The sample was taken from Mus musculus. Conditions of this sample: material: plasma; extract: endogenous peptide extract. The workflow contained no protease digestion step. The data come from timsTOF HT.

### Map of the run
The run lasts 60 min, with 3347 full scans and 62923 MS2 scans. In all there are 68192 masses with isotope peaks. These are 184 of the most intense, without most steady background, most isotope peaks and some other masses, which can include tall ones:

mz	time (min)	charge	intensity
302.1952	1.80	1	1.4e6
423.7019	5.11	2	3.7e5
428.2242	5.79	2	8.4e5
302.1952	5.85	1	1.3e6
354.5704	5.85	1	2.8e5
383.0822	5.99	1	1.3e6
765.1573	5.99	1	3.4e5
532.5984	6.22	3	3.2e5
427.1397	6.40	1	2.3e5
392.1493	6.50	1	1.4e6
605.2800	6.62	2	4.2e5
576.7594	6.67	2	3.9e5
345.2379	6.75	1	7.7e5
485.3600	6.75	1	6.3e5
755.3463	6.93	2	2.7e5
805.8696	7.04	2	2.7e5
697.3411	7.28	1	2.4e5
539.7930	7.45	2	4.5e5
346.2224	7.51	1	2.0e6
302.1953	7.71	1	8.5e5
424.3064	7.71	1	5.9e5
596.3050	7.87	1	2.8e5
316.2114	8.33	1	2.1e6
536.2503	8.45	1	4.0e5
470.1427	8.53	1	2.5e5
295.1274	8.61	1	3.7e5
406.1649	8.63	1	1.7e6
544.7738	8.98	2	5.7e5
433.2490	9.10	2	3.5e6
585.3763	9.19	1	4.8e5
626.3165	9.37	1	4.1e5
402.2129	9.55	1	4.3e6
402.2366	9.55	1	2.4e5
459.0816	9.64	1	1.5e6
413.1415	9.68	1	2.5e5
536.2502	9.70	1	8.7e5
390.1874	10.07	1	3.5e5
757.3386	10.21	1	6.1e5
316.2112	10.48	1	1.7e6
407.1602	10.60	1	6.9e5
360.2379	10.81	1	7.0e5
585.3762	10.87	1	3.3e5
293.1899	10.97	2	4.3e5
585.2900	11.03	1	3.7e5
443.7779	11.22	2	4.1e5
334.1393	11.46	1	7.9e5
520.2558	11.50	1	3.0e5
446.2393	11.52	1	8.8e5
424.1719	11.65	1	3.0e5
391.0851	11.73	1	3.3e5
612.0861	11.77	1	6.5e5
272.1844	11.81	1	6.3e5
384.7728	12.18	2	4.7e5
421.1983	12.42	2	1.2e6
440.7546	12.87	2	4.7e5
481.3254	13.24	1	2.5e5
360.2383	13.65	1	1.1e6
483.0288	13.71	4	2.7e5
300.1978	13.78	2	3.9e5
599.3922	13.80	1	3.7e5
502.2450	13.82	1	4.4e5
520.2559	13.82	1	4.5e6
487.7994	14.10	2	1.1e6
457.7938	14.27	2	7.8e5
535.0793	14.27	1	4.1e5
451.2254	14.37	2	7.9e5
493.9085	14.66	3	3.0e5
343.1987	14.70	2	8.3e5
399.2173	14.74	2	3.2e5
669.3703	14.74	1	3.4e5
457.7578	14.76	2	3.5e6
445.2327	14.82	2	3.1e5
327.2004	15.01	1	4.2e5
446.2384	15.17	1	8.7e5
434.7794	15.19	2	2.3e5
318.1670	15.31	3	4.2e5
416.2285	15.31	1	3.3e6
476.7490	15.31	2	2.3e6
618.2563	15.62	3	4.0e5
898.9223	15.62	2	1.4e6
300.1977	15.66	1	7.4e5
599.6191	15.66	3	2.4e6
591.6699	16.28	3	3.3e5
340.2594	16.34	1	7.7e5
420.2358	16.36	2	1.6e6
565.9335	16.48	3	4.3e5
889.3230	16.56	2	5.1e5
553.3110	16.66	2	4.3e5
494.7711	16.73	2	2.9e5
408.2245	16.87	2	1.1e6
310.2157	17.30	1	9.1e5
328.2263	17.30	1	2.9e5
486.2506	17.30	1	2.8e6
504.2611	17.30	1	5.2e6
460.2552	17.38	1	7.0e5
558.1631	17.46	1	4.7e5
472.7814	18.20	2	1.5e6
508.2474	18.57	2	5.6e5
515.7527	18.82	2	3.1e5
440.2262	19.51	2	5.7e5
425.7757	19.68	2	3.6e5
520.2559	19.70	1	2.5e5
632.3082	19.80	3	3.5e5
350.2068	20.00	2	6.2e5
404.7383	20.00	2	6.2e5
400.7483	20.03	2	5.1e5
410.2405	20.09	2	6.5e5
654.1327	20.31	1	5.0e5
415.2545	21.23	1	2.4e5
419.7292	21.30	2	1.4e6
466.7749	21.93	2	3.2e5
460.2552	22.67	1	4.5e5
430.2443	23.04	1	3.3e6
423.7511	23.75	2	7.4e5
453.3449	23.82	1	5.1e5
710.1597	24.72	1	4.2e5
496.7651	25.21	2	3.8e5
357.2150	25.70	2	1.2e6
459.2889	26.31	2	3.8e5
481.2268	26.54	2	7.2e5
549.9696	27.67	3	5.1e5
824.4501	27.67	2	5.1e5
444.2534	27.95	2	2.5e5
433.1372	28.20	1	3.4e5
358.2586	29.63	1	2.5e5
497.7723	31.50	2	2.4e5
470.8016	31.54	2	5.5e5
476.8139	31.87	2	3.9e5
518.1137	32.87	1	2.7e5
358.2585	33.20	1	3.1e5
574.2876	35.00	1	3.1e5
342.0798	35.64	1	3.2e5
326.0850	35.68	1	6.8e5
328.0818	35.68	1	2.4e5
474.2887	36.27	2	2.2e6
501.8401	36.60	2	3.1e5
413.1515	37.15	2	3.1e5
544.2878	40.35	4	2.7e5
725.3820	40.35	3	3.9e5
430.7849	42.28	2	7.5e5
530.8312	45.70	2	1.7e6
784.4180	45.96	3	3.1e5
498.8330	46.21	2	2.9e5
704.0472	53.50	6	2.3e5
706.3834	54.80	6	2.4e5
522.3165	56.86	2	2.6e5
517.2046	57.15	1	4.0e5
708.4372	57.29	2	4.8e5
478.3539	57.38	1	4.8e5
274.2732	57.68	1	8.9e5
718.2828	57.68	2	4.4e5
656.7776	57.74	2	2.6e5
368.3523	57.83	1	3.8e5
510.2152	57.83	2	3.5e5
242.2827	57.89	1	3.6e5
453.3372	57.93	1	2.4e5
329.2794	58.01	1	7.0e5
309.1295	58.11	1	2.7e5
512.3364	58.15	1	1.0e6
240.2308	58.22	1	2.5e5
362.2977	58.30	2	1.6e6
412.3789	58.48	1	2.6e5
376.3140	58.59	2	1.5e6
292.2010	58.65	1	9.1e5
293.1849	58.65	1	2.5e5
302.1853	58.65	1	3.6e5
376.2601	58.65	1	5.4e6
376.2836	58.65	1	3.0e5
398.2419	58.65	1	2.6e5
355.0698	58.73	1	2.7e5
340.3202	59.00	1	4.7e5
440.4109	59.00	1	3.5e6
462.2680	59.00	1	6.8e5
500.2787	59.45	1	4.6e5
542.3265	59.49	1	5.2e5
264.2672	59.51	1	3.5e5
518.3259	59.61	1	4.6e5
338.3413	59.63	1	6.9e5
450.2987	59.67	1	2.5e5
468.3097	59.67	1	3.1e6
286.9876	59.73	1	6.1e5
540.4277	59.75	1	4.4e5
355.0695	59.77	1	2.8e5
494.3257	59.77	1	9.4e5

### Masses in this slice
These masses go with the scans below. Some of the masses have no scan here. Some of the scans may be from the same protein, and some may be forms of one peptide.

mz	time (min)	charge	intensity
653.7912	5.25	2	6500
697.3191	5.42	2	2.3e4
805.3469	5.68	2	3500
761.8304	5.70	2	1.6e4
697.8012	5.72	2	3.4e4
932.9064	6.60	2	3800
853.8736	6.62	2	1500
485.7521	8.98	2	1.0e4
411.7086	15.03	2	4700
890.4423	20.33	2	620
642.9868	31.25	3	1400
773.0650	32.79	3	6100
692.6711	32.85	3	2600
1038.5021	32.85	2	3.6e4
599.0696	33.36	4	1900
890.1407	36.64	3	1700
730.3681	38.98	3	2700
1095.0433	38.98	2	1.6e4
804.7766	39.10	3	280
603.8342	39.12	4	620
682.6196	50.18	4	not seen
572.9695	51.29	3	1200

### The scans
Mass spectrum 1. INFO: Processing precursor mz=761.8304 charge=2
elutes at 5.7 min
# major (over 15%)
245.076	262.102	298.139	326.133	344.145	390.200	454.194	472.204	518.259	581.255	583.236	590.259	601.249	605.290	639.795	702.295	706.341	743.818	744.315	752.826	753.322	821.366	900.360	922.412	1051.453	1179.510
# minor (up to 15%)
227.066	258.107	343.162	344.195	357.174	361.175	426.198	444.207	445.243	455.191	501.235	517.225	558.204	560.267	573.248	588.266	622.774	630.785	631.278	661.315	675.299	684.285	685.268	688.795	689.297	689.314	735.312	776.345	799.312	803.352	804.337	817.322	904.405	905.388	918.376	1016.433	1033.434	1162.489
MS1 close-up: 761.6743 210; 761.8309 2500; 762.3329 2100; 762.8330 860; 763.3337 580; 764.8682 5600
Best match: EDVQETDTSQKDQ [0.99]
Fragment ions:
227.066 → b(2)-H2O
245.076 → b(2)
258.107 → int QE
262.102 → y(2)
326.133 → b(3)-H2O
343.162 → int DVQ
344.145 → b(3)
344.195 → int SQK
390.200 → y(3)
444.207 → a(4)
445.243 → int TSQK
454.194 → b(4)-H2O
472.204 → b(4)
501.235 → y(4)-NH3
517.225 → y(9)-H2O^2+
518.259 → y(4)
573.248 → a(5)
581.255 → y(10)-H2O^2+
583.236 → b(5)-H2O
588.266 → y(5)-NH3
590.259 → y(10)^2+
601.249 → b(5)
605.290 → y(5)
622.774 → b(11)-NH3^2+
630.785 → y(11)-H2O^2+
631.278 → b(11)^2+
639.795 → y(11)^2+
684.285 → b(6)-H2O
685.268 → b(6)-NH3
688.795 → b(12)^2+
689.297 → b(12)^2+ isotope
689.314 → y(6)-NH3
702.295 → b(6)
706.341 → y(6)
752.826 → precursor-H2O^2+
753.322 → precursor-NH3^2+
799.312 → b(7)-H2O
803.352 → y(7)-H2O
804.337 → y(7)-NH3
817.322 → b(7)
821.366 → y(7)
900.360 → b(8)-H2O
904.405 → y(8)-H2O
905.388 → y(8)-NH3
918.376 → b(8)
922.412 → y(8)
1033.434 → y(9)-H2O
1051.453 → y(9)
1162.489 → y(10)-NH3
1179.510 → y(10)

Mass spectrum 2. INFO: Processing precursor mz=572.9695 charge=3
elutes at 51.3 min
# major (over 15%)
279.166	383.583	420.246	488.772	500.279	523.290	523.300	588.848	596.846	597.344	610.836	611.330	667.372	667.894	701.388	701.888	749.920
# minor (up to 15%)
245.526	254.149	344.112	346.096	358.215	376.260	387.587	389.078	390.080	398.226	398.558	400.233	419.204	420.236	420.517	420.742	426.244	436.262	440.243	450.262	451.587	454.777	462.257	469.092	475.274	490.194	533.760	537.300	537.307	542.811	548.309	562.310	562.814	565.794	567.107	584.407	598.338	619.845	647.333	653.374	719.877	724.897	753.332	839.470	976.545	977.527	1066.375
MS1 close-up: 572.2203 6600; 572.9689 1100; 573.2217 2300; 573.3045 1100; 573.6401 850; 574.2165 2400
Best match: SMPPILRFDHPFLF [0.90]
Fragment ions:
279.166 → y(2)
398.226 → b(7)^2+
426.244 → y(3)
500.279 → y(12)^3+
523.290 → y(4)
701.388 → y(11)^2+
701.888 → y(11)^2+ isotope
719.877 → b(12)^2+
749.920 → y(12)^2+

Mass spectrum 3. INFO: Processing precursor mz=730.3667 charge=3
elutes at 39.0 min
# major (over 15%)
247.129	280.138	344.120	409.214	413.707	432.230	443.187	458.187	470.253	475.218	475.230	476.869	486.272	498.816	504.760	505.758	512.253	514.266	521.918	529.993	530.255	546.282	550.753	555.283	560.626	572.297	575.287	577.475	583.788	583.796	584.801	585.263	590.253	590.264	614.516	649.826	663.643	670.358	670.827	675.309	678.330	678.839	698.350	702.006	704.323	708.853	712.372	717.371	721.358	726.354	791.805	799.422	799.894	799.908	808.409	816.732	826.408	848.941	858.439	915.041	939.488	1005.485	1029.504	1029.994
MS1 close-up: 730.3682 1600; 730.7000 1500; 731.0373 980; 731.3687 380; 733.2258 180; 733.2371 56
Best match: RPDSELQLSTGNGLFVNNDL [0.99]
Fragment ions:
247.129 → y(2)
344.120 → int NND
413.707 → b(7)^2+
443.187 → int VNND
458.187 → y(4)-NH3
470.253 → b(8)^2+
475.218 → y(4)
475.230 → int FVNN
504.760 → b(9)-H2O^2+
555.283 → b(10)-H2O^2+
583.796 → b(11)-H2O^2+
585.263 → b(5)
649.826 → b(12)^2+
670.358 → a(6)
678.330 → b(13)^2+
698.350 → b(6)
704.323 → y(6)-NH3
721.358 → y(6)
726.354 → b(14)-NH3^2+
799.894 → b(15)-NH3^2+
808.409 → b(15)^2+
826.408 → b(7)
848.941 → b(16)-H2O^2+
939.488 → b(8)
1005.485 → y(9)
1029.504 → b(19)^2+

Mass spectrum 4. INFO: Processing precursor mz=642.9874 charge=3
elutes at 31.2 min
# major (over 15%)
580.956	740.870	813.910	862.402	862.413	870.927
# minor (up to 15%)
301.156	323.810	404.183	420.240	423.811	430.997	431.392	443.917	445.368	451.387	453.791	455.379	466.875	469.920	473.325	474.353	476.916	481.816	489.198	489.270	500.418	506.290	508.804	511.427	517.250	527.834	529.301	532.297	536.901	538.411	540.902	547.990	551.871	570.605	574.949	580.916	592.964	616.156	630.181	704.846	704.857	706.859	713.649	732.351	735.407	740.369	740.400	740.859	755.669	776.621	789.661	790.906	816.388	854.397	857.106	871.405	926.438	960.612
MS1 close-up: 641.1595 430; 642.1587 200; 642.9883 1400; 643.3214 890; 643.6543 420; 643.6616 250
Best match: SVNFAESEEAKKVINDF [0.90]
Fragment ions:
301.156 → b(3)
532.297 → y(9)^2+
580.956 → y(15)^3+
704.846 → y(12)^2+
735.407 → y(6)
740.369 → y(13)^2+
813.910 → y(14)^2+
862.413 → y(15)-NH3^2+
870.927 → y(15)^2+

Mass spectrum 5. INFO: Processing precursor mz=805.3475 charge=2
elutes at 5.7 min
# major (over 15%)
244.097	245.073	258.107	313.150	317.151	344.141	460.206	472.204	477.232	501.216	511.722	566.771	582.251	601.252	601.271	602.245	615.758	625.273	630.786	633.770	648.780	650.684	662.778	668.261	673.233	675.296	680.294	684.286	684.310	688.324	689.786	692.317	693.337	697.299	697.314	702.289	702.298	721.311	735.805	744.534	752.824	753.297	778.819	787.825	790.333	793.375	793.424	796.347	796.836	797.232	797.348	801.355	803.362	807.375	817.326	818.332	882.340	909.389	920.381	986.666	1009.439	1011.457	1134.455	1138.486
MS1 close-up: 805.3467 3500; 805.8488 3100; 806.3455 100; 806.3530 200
Against scan 1, the neutral mass is about 87.03 Da heavier. Recurring here: that scan's b(2), b(3), b(4), b(5), b(6) and b(7). Shifted by that mass: that scan's y(3) to 477.232 (y(4) here), y(5) to 692.317 (y(6) here), y(6) to 793.375 (y(7) here), y(8) to 1009.439 (y(9) here), y(9) to 1138.486 (y(10) here).
Best match: EDVQETDTSQKDQS [0.99]
Fragment ions:
245.073 → b(2)
344.141 → b(3)
460.206 → y(4)-NH3
472.204 → b(4)
477.232 → y(4)
601.252 → b(5)
625.273 → y(11)-NH3^2+
633.770 → y(11)^2+
675.296 → y(6)-NH3
680.294 → b(12)-NH3^2+
684.286 → b(6)-H2O
692.317 → y(6)
702.298 → b(6)
752.824 → b(13)^2+
793.375 → y(7)
796.347 → precursor-H2O^2+
796.836 → precursor-NH3^2+
817.326 → b(7)
1009.439 → y(9)
1138.486 → y(10)

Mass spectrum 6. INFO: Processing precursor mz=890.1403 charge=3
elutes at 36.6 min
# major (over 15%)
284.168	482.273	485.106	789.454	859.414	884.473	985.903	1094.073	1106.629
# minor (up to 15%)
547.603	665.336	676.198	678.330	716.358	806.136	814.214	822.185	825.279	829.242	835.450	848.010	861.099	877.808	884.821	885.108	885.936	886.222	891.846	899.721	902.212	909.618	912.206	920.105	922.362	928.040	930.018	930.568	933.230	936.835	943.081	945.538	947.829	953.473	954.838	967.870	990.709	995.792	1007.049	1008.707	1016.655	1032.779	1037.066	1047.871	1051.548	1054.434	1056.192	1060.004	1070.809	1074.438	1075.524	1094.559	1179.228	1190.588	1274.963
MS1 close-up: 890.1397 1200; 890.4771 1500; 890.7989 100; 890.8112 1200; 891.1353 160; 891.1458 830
Best match: FIIFEEHTQSPIFVGKVVDPTHK [0.60]
Fragment ions:
284.168 → y(2)
482.273 → y(4)
665.336 → b(11)^2+
884.473 → precursor-NH3^3+
1094.073 → b(19)^2+

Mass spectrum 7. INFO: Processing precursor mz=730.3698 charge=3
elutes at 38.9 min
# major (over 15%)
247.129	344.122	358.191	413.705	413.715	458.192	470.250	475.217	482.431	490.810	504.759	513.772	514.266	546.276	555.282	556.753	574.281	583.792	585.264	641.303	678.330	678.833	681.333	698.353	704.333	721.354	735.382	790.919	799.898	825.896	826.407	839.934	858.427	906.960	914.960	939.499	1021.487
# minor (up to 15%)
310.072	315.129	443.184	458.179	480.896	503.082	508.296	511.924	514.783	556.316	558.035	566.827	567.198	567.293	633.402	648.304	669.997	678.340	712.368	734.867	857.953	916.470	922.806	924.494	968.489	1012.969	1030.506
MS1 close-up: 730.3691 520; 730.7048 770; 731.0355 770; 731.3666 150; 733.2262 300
Same precursor as scan 3 and at about the same time. Shared peaks include that scan's b(7), b(7)^2+, b(8), b(8)^2+, b(13)^2+, y(2), y(4) and y(6).
Best match: RPDSELQLSTGNGLFVNNDL [0.99]
Fragment ions:
247.129 → y(2)
344.122 → int NND
413.705 → b(7)^2+
458.192 → y(4)-NH3
470.250 → b(8)^2+
475.217 → y(4)
504.759 → b(9)-H2O^2+
513.772 → b(9)^2+
555.282 → b(10)-H2O^2+
574.281 → y(5)
583.792 → b(11)-H2O^2+
585.264 → b(5)
641.303 → b(12)-NH3^2+
678.330 → b(13)^2+
678.833 → b(13)^2+ isotope
681.333 → b(6)-NH3
698.353 → b(6)
704.333 → y(6)-NH3
721.354 → y(6)
734.867 → b(14)^2+
799.898 → b(15)-NH3^2+
826.407 → b(7)
857.953 → b(16)^2+
914.960 → b(17)^2+
939.499 → b(8)

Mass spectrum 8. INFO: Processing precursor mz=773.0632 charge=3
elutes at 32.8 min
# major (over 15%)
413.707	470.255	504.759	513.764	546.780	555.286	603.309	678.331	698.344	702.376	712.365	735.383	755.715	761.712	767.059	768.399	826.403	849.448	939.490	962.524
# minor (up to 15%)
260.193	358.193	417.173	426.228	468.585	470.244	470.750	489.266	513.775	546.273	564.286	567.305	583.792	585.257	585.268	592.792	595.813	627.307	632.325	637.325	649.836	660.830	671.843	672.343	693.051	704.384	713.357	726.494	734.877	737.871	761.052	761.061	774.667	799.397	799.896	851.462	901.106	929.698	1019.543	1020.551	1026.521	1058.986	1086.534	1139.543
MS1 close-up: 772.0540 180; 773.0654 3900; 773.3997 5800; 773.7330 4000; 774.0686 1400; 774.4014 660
Relative to scan 7, this peptide measures about 128.08 Da heavier. Shared peaks include scan 7's b(6), b(7), b(7)^2+, b(8), b(8)^2+, b(9)^2+, b(13)^2+ and b(14)^2+. Moved by the same mass: that scan's y(4) to 603.309 (y(5) here), y(5) to 702.376 (y(6) here), y(6) to 849.448 (y(7) here).
Best match: RPDSELQLSTGNGLFVNNDLK [0.99]
Fragment ions:
260.193 → y(2)
358.193 → y(3)-NH3
413.707 → b(7)^2+
470.244 → b(8)^2+
470.750 → b(8)^2+ isotope
489.266 → y(4)
504.759 → b(9)-H2O^2+
513.764 → b(9)^2+
555.286 → b(10)-H2O^2+
564.286 → b(10)^2+
567.305 → y(10)^2+
583.792 → b(11)-H2O^2+
585.257 → b(5)
592.792 → b(11)^2+
595.813 → y(11)^2+
603.309 → y(5)
637.325 → y(12)-H2O^2+
678.331 → b(13)^2+
698.344 → b(6)
702.376 → y(6)
734.877 → b(14)^2+
735.383 → b(14)^2+ isotope
737.871 → y(14)-NH3^2+
767.059 → precursor-H2O^3+
799.397 → b(15)-H2O^2+
799.896 → b(15)-NH3^2+
826.403 → b(7)
849.448 → y(7)
939.490 → b(8)
962.524 → y(8)
1019.543 → y(9)
1020.551 → y(9) isotope
1026.521 → b(9)

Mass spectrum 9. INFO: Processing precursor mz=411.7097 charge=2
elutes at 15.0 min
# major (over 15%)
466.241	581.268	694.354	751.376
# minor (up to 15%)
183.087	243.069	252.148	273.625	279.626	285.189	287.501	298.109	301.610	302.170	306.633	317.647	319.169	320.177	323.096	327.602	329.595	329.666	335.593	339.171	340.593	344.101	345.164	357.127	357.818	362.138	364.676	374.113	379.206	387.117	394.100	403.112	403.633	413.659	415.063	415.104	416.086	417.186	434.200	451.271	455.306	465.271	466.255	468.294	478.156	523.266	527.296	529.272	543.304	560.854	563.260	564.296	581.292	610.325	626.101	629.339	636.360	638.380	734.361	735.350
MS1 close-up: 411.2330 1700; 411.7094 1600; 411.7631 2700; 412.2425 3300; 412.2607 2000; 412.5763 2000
Best match: AGLDSRGF [0.95]
Fragment ions:
339.171 → b(4)-H2O
379.206 → y(3)
466.241 → y(4)
563.260 → y(5)-H2O
581.268 → y(5)
694.354 → y(6)
751.376 → y(7)

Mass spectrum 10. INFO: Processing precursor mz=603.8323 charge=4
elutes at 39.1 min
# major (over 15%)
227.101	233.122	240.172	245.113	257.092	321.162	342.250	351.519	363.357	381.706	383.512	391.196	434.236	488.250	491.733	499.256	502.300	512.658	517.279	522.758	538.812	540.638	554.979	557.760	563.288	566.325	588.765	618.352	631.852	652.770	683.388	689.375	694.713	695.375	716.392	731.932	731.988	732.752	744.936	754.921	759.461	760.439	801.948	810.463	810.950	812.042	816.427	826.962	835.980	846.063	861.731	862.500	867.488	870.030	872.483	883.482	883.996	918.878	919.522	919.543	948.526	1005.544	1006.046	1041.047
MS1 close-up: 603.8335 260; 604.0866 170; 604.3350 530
Best match: FALANYILFKGKWKKPFDPE [0.90]
Fragment ions:
227.101 → y(2)-H2O
245.113 → y(2)
499.256 → b(5)-H2O
517.279 → b(5)
540.638 → y(13)^3+
801.948 → y(13)-NH3^2+
810.463 → y(13)^2+
948.526 → y(15)^2+
1005.544 → y(16)^2+
1041.047 → y(17)^2+

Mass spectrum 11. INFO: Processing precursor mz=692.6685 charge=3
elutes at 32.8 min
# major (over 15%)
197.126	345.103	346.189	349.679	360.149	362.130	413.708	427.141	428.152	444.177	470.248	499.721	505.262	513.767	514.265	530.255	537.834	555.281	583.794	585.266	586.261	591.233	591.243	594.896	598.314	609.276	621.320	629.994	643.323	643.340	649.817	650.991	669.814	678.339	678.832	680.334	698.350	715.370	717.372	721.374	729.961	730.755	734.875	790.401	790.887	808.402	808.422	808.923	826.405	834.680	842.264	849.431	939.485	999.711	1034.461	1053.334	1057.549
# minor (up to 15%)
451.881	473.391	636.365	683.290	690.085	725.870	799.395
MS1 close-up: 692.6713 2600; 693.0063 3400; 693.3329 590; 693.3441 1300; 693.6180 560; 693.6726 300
Compared with scan 3, the neutral mass is about 113.09 Da lighter. The peaks in common include scan 3's b(6), b(7), b(7)^2+, b(8), b(8)^2+, b(12)^2+, b(13)^2+ and b(15)^2+. Moved by the same mass: that scan's y(4) to 362.130 (y(3) here).
Best match: RPDSELQLSTGNGLFVNND [0.99]
Fragment ions:
345.103 → y(3)-NH3
349.679 → b(6)^2+
360.149 → int STGN
362.130 → y(3)
413.708 → b(7)^2+
444.177 → y(4)-NH3
470.248 → b(8)^2+
513.767 → b(9)^2+
514.265 → b(9)^2+ isotope
555.281 → b(10)-H2O^2+
583.794 → b(11)-H2O^2+
585.266 → b(5)
591.243 → y(5)-NH3
649.817 → b(12)^2+
669.814 → b(13)-NH3^2+
678.339 → b(13)^2+
680.334 → b(6)-H2O
698.350 → b(6)
725.870 → b(14)-H2O^2+
734.875 → b(14)^2+
799.395 → b(15)-H2O^2+
808.402 → b(15)^2+
826.405 → b(7)
849.431 → b(16)-NH3^2+
939.485 → b(8)

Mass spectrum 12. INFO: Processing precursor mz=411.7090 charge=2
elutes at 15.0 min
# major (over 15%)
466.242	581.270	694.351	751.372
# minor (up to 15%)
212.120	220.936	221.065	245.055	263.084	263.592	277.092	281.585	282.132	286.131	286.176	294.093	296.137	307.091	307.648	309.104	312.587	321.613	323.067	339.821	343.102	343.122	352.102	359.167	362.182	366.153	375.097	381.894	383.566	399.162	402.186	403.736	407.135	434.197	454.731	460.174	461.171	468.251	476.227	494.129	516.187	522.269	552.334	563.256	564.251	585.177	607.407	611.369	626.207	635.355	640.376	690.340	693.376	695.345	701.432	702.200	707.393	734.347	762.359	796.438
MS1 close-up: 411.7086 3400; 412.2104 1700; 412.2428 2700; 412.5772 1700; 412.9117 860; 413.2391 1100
The same precursor as scan 9 and at about the same time. The peaks in common include that scan's y(4), y(5), y(6) and y(7).
Best match: AGLDSRGF [0.95]
Fragment ions:
282.132 → y(5)-H2O^2+
359.167 → int DSR
362.182 → y(3)-NH3
466.242 → y(4)
563.256 → y(5)-H2O
564.251 → y(5)-NH3
581.270 → y(5)
694.351 → y(6)
734.347 → y(7)-NH3
751.372 → y(7)

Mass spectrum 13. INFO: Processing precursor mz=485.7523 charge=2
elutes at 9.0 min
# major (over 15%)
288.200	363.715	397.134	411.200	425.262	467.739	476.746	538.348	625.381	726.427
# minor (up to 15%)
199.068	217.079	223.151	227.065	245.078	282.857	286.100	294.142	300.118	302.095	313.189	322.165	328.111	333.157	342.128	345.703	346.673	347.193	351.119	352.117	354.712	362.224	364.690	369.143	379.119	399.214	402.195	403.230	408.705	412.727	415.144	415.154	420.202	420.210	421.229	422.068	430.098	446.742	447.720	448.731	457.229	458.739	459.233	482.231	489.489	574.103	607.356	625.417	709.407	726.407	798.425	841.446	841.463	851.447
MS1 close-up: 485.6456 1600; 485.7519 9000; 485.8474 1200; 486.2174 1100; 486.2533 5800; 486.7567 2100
Best match: EDTSIHRL [0.99]
Fragment ions:
217.079 → a(2)
227.065 → b(2)-H2O
245.078 → b(2)
288.200 → y(2)
313.189 → y(5)^2+
328.111 → b(3)-H2O
354.712 → y(6)-H2O^2+
363.715 → y(6)^2+
411.200 → b(7)-H2O^2+
415.144 → b(4)-H2O
420.202 → b(7)^2+
421.229 → y(7)^2+
425.262 → y(3)
476.746 → precursor-H2O^2+
538.348 → y(4)
607.356 → y(5)-H2O
625.381 → y(5)
709.407 → y(6)-NH3
726.427 → y(6)
841.446 → y(7)

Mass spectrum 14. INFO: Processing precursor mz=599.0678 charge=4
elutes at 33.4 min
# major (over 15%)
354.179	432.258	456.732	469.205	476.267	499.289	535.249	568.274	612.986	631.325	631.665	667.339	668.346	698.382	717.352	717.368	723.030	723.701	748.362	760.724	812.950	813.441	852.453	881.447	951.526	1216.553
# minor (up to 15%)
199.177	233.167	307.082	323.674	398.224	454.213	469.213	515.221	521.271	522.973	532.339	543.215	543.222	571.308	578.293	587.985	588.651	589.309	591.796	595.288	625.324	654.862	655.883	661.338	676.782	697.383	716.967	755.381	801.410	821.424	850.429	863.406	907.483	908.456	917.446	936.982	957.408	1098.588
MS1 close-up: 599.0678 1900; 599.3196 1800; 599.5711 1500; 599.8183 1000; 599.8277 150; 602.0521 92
Best match: IIFEEHTQSPIFVGKVVDPTH [0.50] / IIFEEHTQSPLFVGKVVDPTH [0.50]
The sequence fits with Ile and with Leu.
Fragment ions, assuming the first:
199.177 → a(2)
354.179 → y(3)
398.224 → y(7)^2+
432.258 → int FVGK
469.205 → y(4)
476.267 → y(9)^2+
543.222 → int FEEH
568.274 → y(5)
587.985 → y(16)^3+
591.796 → b(10)^2+
654.862 → y(12)^2+
667.339 → y(6)
698.382 → y(13)^2+
723.030 → y(19)^3+
760.724 → y(20)^3+
812.950 → y(15)^2+
852.453 → y(8)
936.982 → y(17)-H2O^2+
951.526 → y(9)
1098.588 → y(10)

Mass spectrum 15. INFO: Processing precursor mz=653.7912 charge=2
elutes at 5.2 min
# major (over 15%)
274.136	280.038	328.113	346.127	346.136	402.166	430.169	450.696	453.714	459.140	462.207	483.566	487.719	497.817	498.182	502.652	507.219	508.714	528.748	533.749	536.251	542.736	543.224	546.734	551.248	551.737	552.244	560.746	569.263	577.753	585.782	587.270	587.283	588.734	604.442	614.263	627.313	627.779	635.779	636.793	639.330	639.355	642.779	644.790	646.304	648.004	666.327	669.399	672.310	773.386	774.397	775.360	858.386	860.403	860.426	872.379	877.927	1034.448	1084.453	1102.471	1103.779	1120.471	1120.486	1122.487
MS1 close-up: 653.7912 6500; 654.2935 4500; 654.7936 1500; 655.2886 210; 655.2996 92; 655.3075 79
Best match: ETDTSQKDQSPA [0.75]
Fragment ions:
274.136 → y(3)
328.113 → b(3)-H2O
346.127 → b(3)
508.714 → b(9)-NH3^2+
551.737 → b(10)-H2O^2+
560.746 → b(10)^2+
627.313 → y(6)-H2O
644.790 → precursor-H2O^2+
773.386 → y(7)
860.403 → y(8)
1102.471 → b(10)-H2O
1120.471 → b(10)

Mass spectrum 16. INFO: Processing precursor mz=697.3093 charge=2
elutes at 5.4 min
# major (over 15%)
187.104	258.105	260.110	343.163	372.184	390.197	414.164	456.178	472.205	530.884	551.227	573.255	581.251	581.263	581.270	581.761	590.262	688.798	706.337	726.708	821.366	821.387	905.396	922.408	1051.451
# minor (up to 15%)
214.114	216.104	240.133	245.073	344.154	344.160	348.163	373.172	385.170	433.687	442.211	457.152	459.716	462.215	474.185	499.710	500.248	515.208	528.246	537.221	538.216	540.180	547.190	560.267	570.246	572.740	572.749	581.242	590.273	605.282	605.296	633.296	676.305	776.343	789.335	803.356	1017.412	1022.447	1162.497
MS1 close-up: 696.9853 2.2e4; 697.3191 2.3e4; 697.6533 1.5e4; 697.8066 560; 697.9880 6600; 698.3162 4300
Relative to scan 1, the neutral mass is about 129.04 Da lighter. Shared peaks include scan 1's y(3), y(5), y(6), y(7), y(8), y(9) and y(10)^2+. Shifted by that mass: that scan's b(4) to 343.163 (b(3) here), b(5) to 472.205 (b(4) here), b(6) to 573.255 (b(5) here), b(8) to 789.335 (b(7) here).
Best match: DVQETDTSQKDQ [0.99]
Fragment ions:
187.104 → a(2)
245.073 → y(2)-NH3
343.163 → b(3)
372.184 → y(3)-H2O
373.172 → y(3)-NH3
390.197 → y(3)
472.205 → b(4)
474.185 → int QETD
500.248 → y(4)-H2O
573.255 → b(5)
581.251 → y(10)-H2O^2+
590.262 → y(10)^2+
605.282 → y(5)
688.798 → precursor-NH3^2+
706.337 → y(6)
789.335 → b(7)
803.356 → y(7)-H2O
821.366 → y(7)
905.396 → y(8)-NH3
922.408 → y(8)
1051.451 → y(9)
1162.497 → y(10)-NH3

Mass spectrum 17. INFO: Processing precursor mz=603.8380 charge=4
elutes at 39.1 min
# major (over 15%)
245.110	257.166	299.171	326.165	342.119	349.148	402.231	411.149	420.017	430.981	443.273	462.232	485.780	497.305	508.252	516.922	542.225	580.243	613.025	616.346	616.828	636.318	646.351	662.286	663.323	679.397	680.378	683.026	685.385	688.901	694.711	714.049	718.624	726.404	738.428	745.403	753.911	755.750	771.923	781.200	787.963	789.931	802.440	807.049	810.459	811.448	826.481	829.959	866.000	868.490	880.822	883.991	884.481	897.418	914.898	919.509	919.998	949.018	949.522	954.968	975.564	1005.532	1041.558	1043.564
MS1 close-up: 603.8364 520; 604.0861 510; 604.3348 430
The same precursor as scan 10 and at about the same time. Shared peaks include scan 10's y(2), y(13)^2+ and y(16)^2+.
Best match: FALANYILFKGKWKKPFDPE [0.90]
Fragment ions:
245.110 → y(2)
663.323 → b(6)-NH3
680.378 → y(11)^2+
745.403 → y(12)-NH3^2+
753.911 → y(12)^2+
755.750 → b(19)^3+
810.459 → y(13)^2+
1005.532 → y(16)^2+

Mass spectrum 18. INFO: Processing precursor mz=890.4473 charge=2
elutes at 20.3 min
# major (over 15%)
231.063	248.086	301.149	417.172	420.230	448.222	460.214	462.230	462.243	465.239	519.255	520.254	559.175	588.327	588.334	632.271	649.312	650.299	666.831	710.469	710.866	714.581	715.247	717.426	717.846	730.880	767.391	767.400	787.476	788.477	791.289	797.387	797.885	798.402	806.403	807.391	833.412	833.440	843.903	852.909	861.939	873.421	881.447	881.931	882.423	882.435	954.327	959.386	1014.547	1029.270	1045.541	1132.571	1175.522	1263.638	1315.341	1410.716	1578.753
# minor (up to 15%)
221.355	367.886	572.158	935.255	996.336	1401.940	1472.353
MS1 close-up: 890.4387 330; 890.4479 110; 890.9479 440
Compared with scan 4, the neutral mass is about 147.06 Da lighter. Shared peaks include scan 4's b(3). Shifted by that mass, divided by the ion's charge: that scan's y(6) to 588.334 (y(5) here), y(13)^2+ to 666.831 (y(12)^2+ here), y(15)^2+ to 797.387 (y(14)^2+ here).
Best match: SVNFAESEEAKKVIND [0.99]
Fragment ions:
231.063 → y(2)-NH3
248.086 → y(2)
301.149 → b(3)
448.222 → b(4)
519.255 → b(5)
588.334 → y(5)
666.831 → y(12)^2+
787.476 → y(7)
797.387 → y(14)^2+
797.885 → y(14)^2+ isotope
881.447 → precursor-H2O^2+
881.931 → precursor-NH3^2+
882.435 → precursor-NH3^2+ isotope
1045.541 → y(9)
1132.571 → y(10)
1175.522 → b(11)-NH3

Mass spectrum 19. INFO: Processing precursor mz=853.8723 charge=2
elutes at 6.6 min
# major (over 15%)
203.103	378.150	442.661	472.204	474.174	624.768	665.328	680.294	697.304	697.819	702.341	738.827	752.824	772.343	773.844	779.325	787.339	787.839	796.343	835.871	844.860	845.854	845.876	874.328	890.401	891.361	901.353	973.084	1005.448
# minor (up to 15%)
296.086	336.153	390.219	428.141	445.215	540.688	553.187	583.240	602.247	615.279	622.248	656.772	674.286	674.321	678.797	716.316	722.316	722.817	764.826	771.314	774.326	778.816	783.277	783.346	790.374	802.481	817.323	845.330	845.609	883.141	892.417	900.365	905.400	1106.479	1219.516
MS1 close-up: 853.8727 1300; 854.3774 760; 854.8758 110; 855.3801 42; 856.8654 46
Compared with scan 5, the neutral mass is about 97.05 Da heavier. The peaks in common include that scan's b(4), b(7) and b(13)^2+.
Best match: EDVQETDTSQKDQSP [0.99]
Fragment ions:
203.103 → y(2)
472.204 → b(4)
583.240 → b(5)-H2O
702.341 → y(6)
752.824 → b(13)^2+
772.343 → y(7)-NH3
787.339 → b(14)-H2O^2+
787.839 → b(14)-H2O^2+ isotope
796.343 → b(14)^2+
817.323 → b(7)
844.860 → precursor-H2O^2+
900.365 → b(8)-H2O
901.353 → b(8)-NH3
1005.448 → y(9)

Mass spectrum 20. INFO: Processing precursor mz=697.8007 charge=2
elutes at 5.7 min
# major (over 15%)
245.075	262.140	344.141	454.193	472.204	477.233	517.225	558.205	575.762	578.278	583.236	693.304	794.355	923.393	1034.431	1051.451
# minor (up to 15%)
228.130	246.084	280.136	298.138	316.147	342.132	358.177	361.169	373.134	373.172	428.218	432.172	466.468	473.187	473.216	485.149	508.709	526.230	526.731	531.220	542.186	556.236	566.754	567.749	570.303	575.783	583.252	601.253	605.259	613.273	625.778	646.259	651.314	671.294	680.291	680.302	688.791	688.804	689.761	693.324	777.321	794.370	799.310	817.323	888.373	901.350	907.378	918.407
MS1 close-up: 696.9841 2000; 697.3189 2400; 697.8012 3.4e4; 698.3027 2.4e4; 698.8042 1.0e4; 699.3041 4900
Relative to scan 1, the neutral mass is about 128.06 Da lighter. Recurring here: that scan's b(2), b(3), b(4), b(5) and b(7). Moved by the same mass: that scan's y(3) to 262.140 (y(2) here), y(5) to 477.233 (y(4) here), y(6) to 578.278 (y(5) here), y(7) to 693.304 (y(6) here), y(8) to 794.355 (y(7) here).
Best match: EDVQETDTSQKD [0.99]
Fragment ions:
245.075 → b(2)
262.140 → y(2)
316.147 → a(3)
344.141 → b(3)
373.172 → y(3)-NH3
432.172 → int DTSQ
454.193 → b(4)-H2O
472.204 → b(4)
477.233 → y(4)
517.225 → y(9)-H2O^2+
526.230 → y(9)^2+
566.754 → y(10)-H2O^2+
575.762 → y(10)^2+
578.278 → y(5)
583.236 → b(5)-H2O
601.253 → b(5)
688.791 → precursor-H2O^2+
693.304 → y(6)
777.321 → y(7)-NH3
794.355 → y(7)
799.310 → b(7)-H2O
817.323 → b(7)
901.350 → b(8)-NH3
923.393 → y(8)
1034.431 → y(9)-NH3
1051.451 → y(9)

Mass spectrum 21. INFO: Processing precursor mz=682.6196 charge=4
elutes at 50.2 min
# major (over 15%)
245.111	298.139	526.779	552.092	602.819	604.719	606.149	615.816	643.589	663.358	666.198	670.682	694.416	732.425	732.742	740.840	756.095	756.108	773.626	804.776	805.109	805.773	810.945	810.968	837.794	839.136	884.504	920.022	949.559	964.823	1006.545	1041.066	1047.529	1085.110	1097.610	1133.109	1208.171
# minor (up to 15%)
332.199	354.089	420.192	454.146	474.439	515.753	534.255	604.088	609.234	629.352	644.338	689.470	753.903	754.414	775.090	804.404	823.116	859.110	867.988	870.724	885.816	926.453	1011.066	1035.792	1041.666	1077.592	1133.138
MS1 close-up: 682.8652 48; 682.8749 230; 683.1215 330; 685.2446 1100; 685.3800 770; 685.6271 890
Best match: DTVFALANYILFKGKWKKPFDPE [0.90]
Fragment ions:
245.111 → y(2)
298.139 → b(3)-H2O
534.255 → b(5)
753.903 → y(12)^2+
804.776 → y(20)^3+
837.794 → y(21)^3+
1041.066 → y(17)^2+
1097.610 → y(18)^2+
1133.138 → y(19)^2+

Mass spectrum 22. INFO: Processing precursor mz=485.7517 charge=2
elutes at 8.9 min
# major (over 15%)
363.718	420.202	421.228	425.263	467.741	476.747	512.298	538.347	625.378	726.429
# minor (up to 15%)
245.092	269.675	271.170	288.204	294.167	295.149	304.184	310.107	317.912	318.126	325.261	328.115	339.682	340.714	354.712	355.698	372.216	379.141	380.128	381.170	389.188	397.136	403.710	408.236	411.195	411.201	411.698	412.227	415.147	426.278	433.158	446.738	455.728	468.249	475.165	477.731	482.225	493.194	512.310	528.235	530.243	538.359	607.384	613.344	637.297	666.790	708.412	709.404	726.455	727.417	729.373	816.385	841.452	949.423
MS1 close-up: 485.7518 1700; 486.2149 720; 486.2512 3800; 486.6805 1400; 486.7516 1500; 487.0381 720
The same precursor as scan 13 and at about the same time. Recurring here: scan 13's y(2), y(3), y(4), y(5), y(6), y(6)^2+, y(7) and y(7)^2+.
Best match: EDTSIHRL [0.99]
Fragment ions:
269.675 → y(4)^2+
288.204 → y(2)
294.167 → int HR
304.184 → y(5)-H2O^2+
318.126 → a(3)
328.115 → b(3)-H2O
354.712 → y(6)-H2O^2+
363.718 → y(6)^2+
408.236 → y(3)-NH3
411.201 → b(7)-H2O^2+
411.698 → b(7)-NH3^2+
412.227 → y(7)-H2O^2+
415.147 → b(4)-H2O
420.202 → b(7)^2+
421.228 → y(7)^2+
425.263 → y(3)
433.158 → b(4)
476.747 → precursor-H2O^2+
528.235 → b(5)-H2O
538.347 → y(4)
625.378 → y(5)
708.412 → y(6)-H2O
709.404 → y(6)-NH3
726.429 → y(6)
841.452 → y(7)

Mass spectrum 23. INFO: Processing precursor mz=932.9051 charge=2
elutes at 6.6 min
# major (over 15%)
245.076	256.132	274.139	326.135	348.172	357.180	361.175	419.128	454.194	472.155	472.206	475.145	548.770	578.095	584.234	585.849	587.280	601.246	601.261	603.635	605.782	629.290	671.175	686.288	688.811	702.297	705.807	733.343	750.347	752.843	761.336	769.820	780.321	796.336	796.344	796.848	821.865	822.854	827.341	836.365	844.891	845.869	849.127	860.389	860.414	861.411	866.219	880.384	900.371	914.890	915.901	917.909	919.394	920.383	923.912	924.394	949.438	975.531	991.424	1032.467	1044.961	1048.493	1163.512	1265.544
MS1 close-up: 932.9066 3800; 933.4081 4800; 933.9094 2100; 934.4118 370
Against scan 19, the neutral mass is about 158.07 Da heavier. Shared peaks include scan 19's b(4) and b(14)^2+. Shifted by that mass: scan 19's y(2) to 361.175 (y(4) here), y(6) to 860.414 (y(8) here), y(9) to 1163.512 (y(11) here).
Best match: EDVQETDTSQKDQSPAS [0.99]
Fragment ions:
245.076 → b(2)
256.132 → y(3)-H2O
274.139 → y(3)
326.135 → b(3)-H2O
361.175 → y(4)
454.194 → b(4)-H2O
472.206 → b(4)
601.246 → b(5)
702.297 → b(6)
761.336 → y(14)^2+
796.336 → b(14)^2+
836.365 → b(15)-NH3^2+
860.414 → y(8)
880.384 → b(16)^2+
900.371 → b(8)-H2O
923.912 → precursor-H2O^2+
924.394 → precursor-NH3^2+
1048.493 → y(10)
1163.512 → y(11)

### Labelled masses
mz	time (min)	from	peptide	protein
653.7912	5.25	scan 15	ETDTSQKDQSPA (uncertain)	Serpina1b (or a close relative), if the peptide is right
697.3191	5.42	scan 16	DVQETDTSQKDQ	Serpina1b (or a close relative)
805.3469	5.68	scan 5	EDVQETDTSQKDQS	Serpina1b (or a close relative)
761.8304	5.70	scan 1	EDVQETDTSQKDQ	Serpina1b (or a close relative)
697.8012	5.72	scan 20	EDVQETDTSQKD	Serpina1b (or a close relative)
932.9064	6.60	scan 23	EDVQETDTSQKDQSPAS	Serpina1b (or a close relative)
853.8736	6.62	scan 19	EDVQETDTSQKDQSP	Serpina1b (or a close relative)
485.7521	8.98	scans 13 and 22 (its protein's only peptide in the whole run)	EDTSIHRL	Dhx38 (rests on one peptide)
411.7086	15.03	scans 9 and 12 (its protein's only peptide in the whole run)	AGLDSRGF	Aprt (rests on one peptide)
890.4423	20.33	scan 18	SVNFAESEEAKKVIND	Serpina1b (or a close relative)
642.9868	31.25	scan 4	SVNFAESEEAKKVINDF	Serpina1b (or a close relative)
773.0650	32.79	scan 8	RPDSELQLSTGNGLFVNNDLK	Serpina1b (or a close relative)
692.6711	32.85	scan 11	RPDSELQLSTGNGLFVNND	Serpina1b (or a close relative)
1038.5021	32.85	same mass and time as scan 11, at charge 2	RPDSELQLSTGNGLFVNND	Serpina1b (or a close relative)
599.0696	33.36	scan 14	IIFEEHTQSPIFVGKVVDPTH (I or L uncertain)	Serpina1b (or a close relative)
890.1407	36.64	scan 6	FIIFEEHTQSPIFVGKVVDPTHK (uncertain)	Serpina1b (or a close relative), if the peptide is right
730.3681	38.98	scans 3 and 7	RPDSELQLSTGNGLFVNNDL	Serpina1b (or a close relative)
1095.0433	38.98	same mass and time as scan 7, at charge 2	RPDSELQLSTGNGLFVNNDL	Serpina1b (or a close relative)
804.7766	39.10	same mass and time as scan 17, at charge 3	FALANYILFKGKWKKPFDPE	Serpina1b (or a close relative)
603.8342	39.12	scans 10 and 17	FALANYILFKGKWKKPFDPE	Serpina1b (or a close relative)
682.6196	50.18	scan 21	DTVFALANYILFKGKWKKPFDPE	Serpina1b (or a close relative)
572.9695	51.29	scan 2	SMPPILRFDHPFLF	Serpina1b (or a close relative)

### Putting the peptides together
- Scans 1, 2, 3, 4, 5, 7, 8, 10, 11, 14, 16, 17, 18, 19, 20, 21 and 23: 15 peptides of Alpha-1-antitrypsin 1-2 (Serpina1b, P22599). These scans cover residues 25-41, 123-143, 162-178, 197-219 and 378-412 of its 413 residues. Each could also come from a close relative. Scans 6 and 15 may belong here too.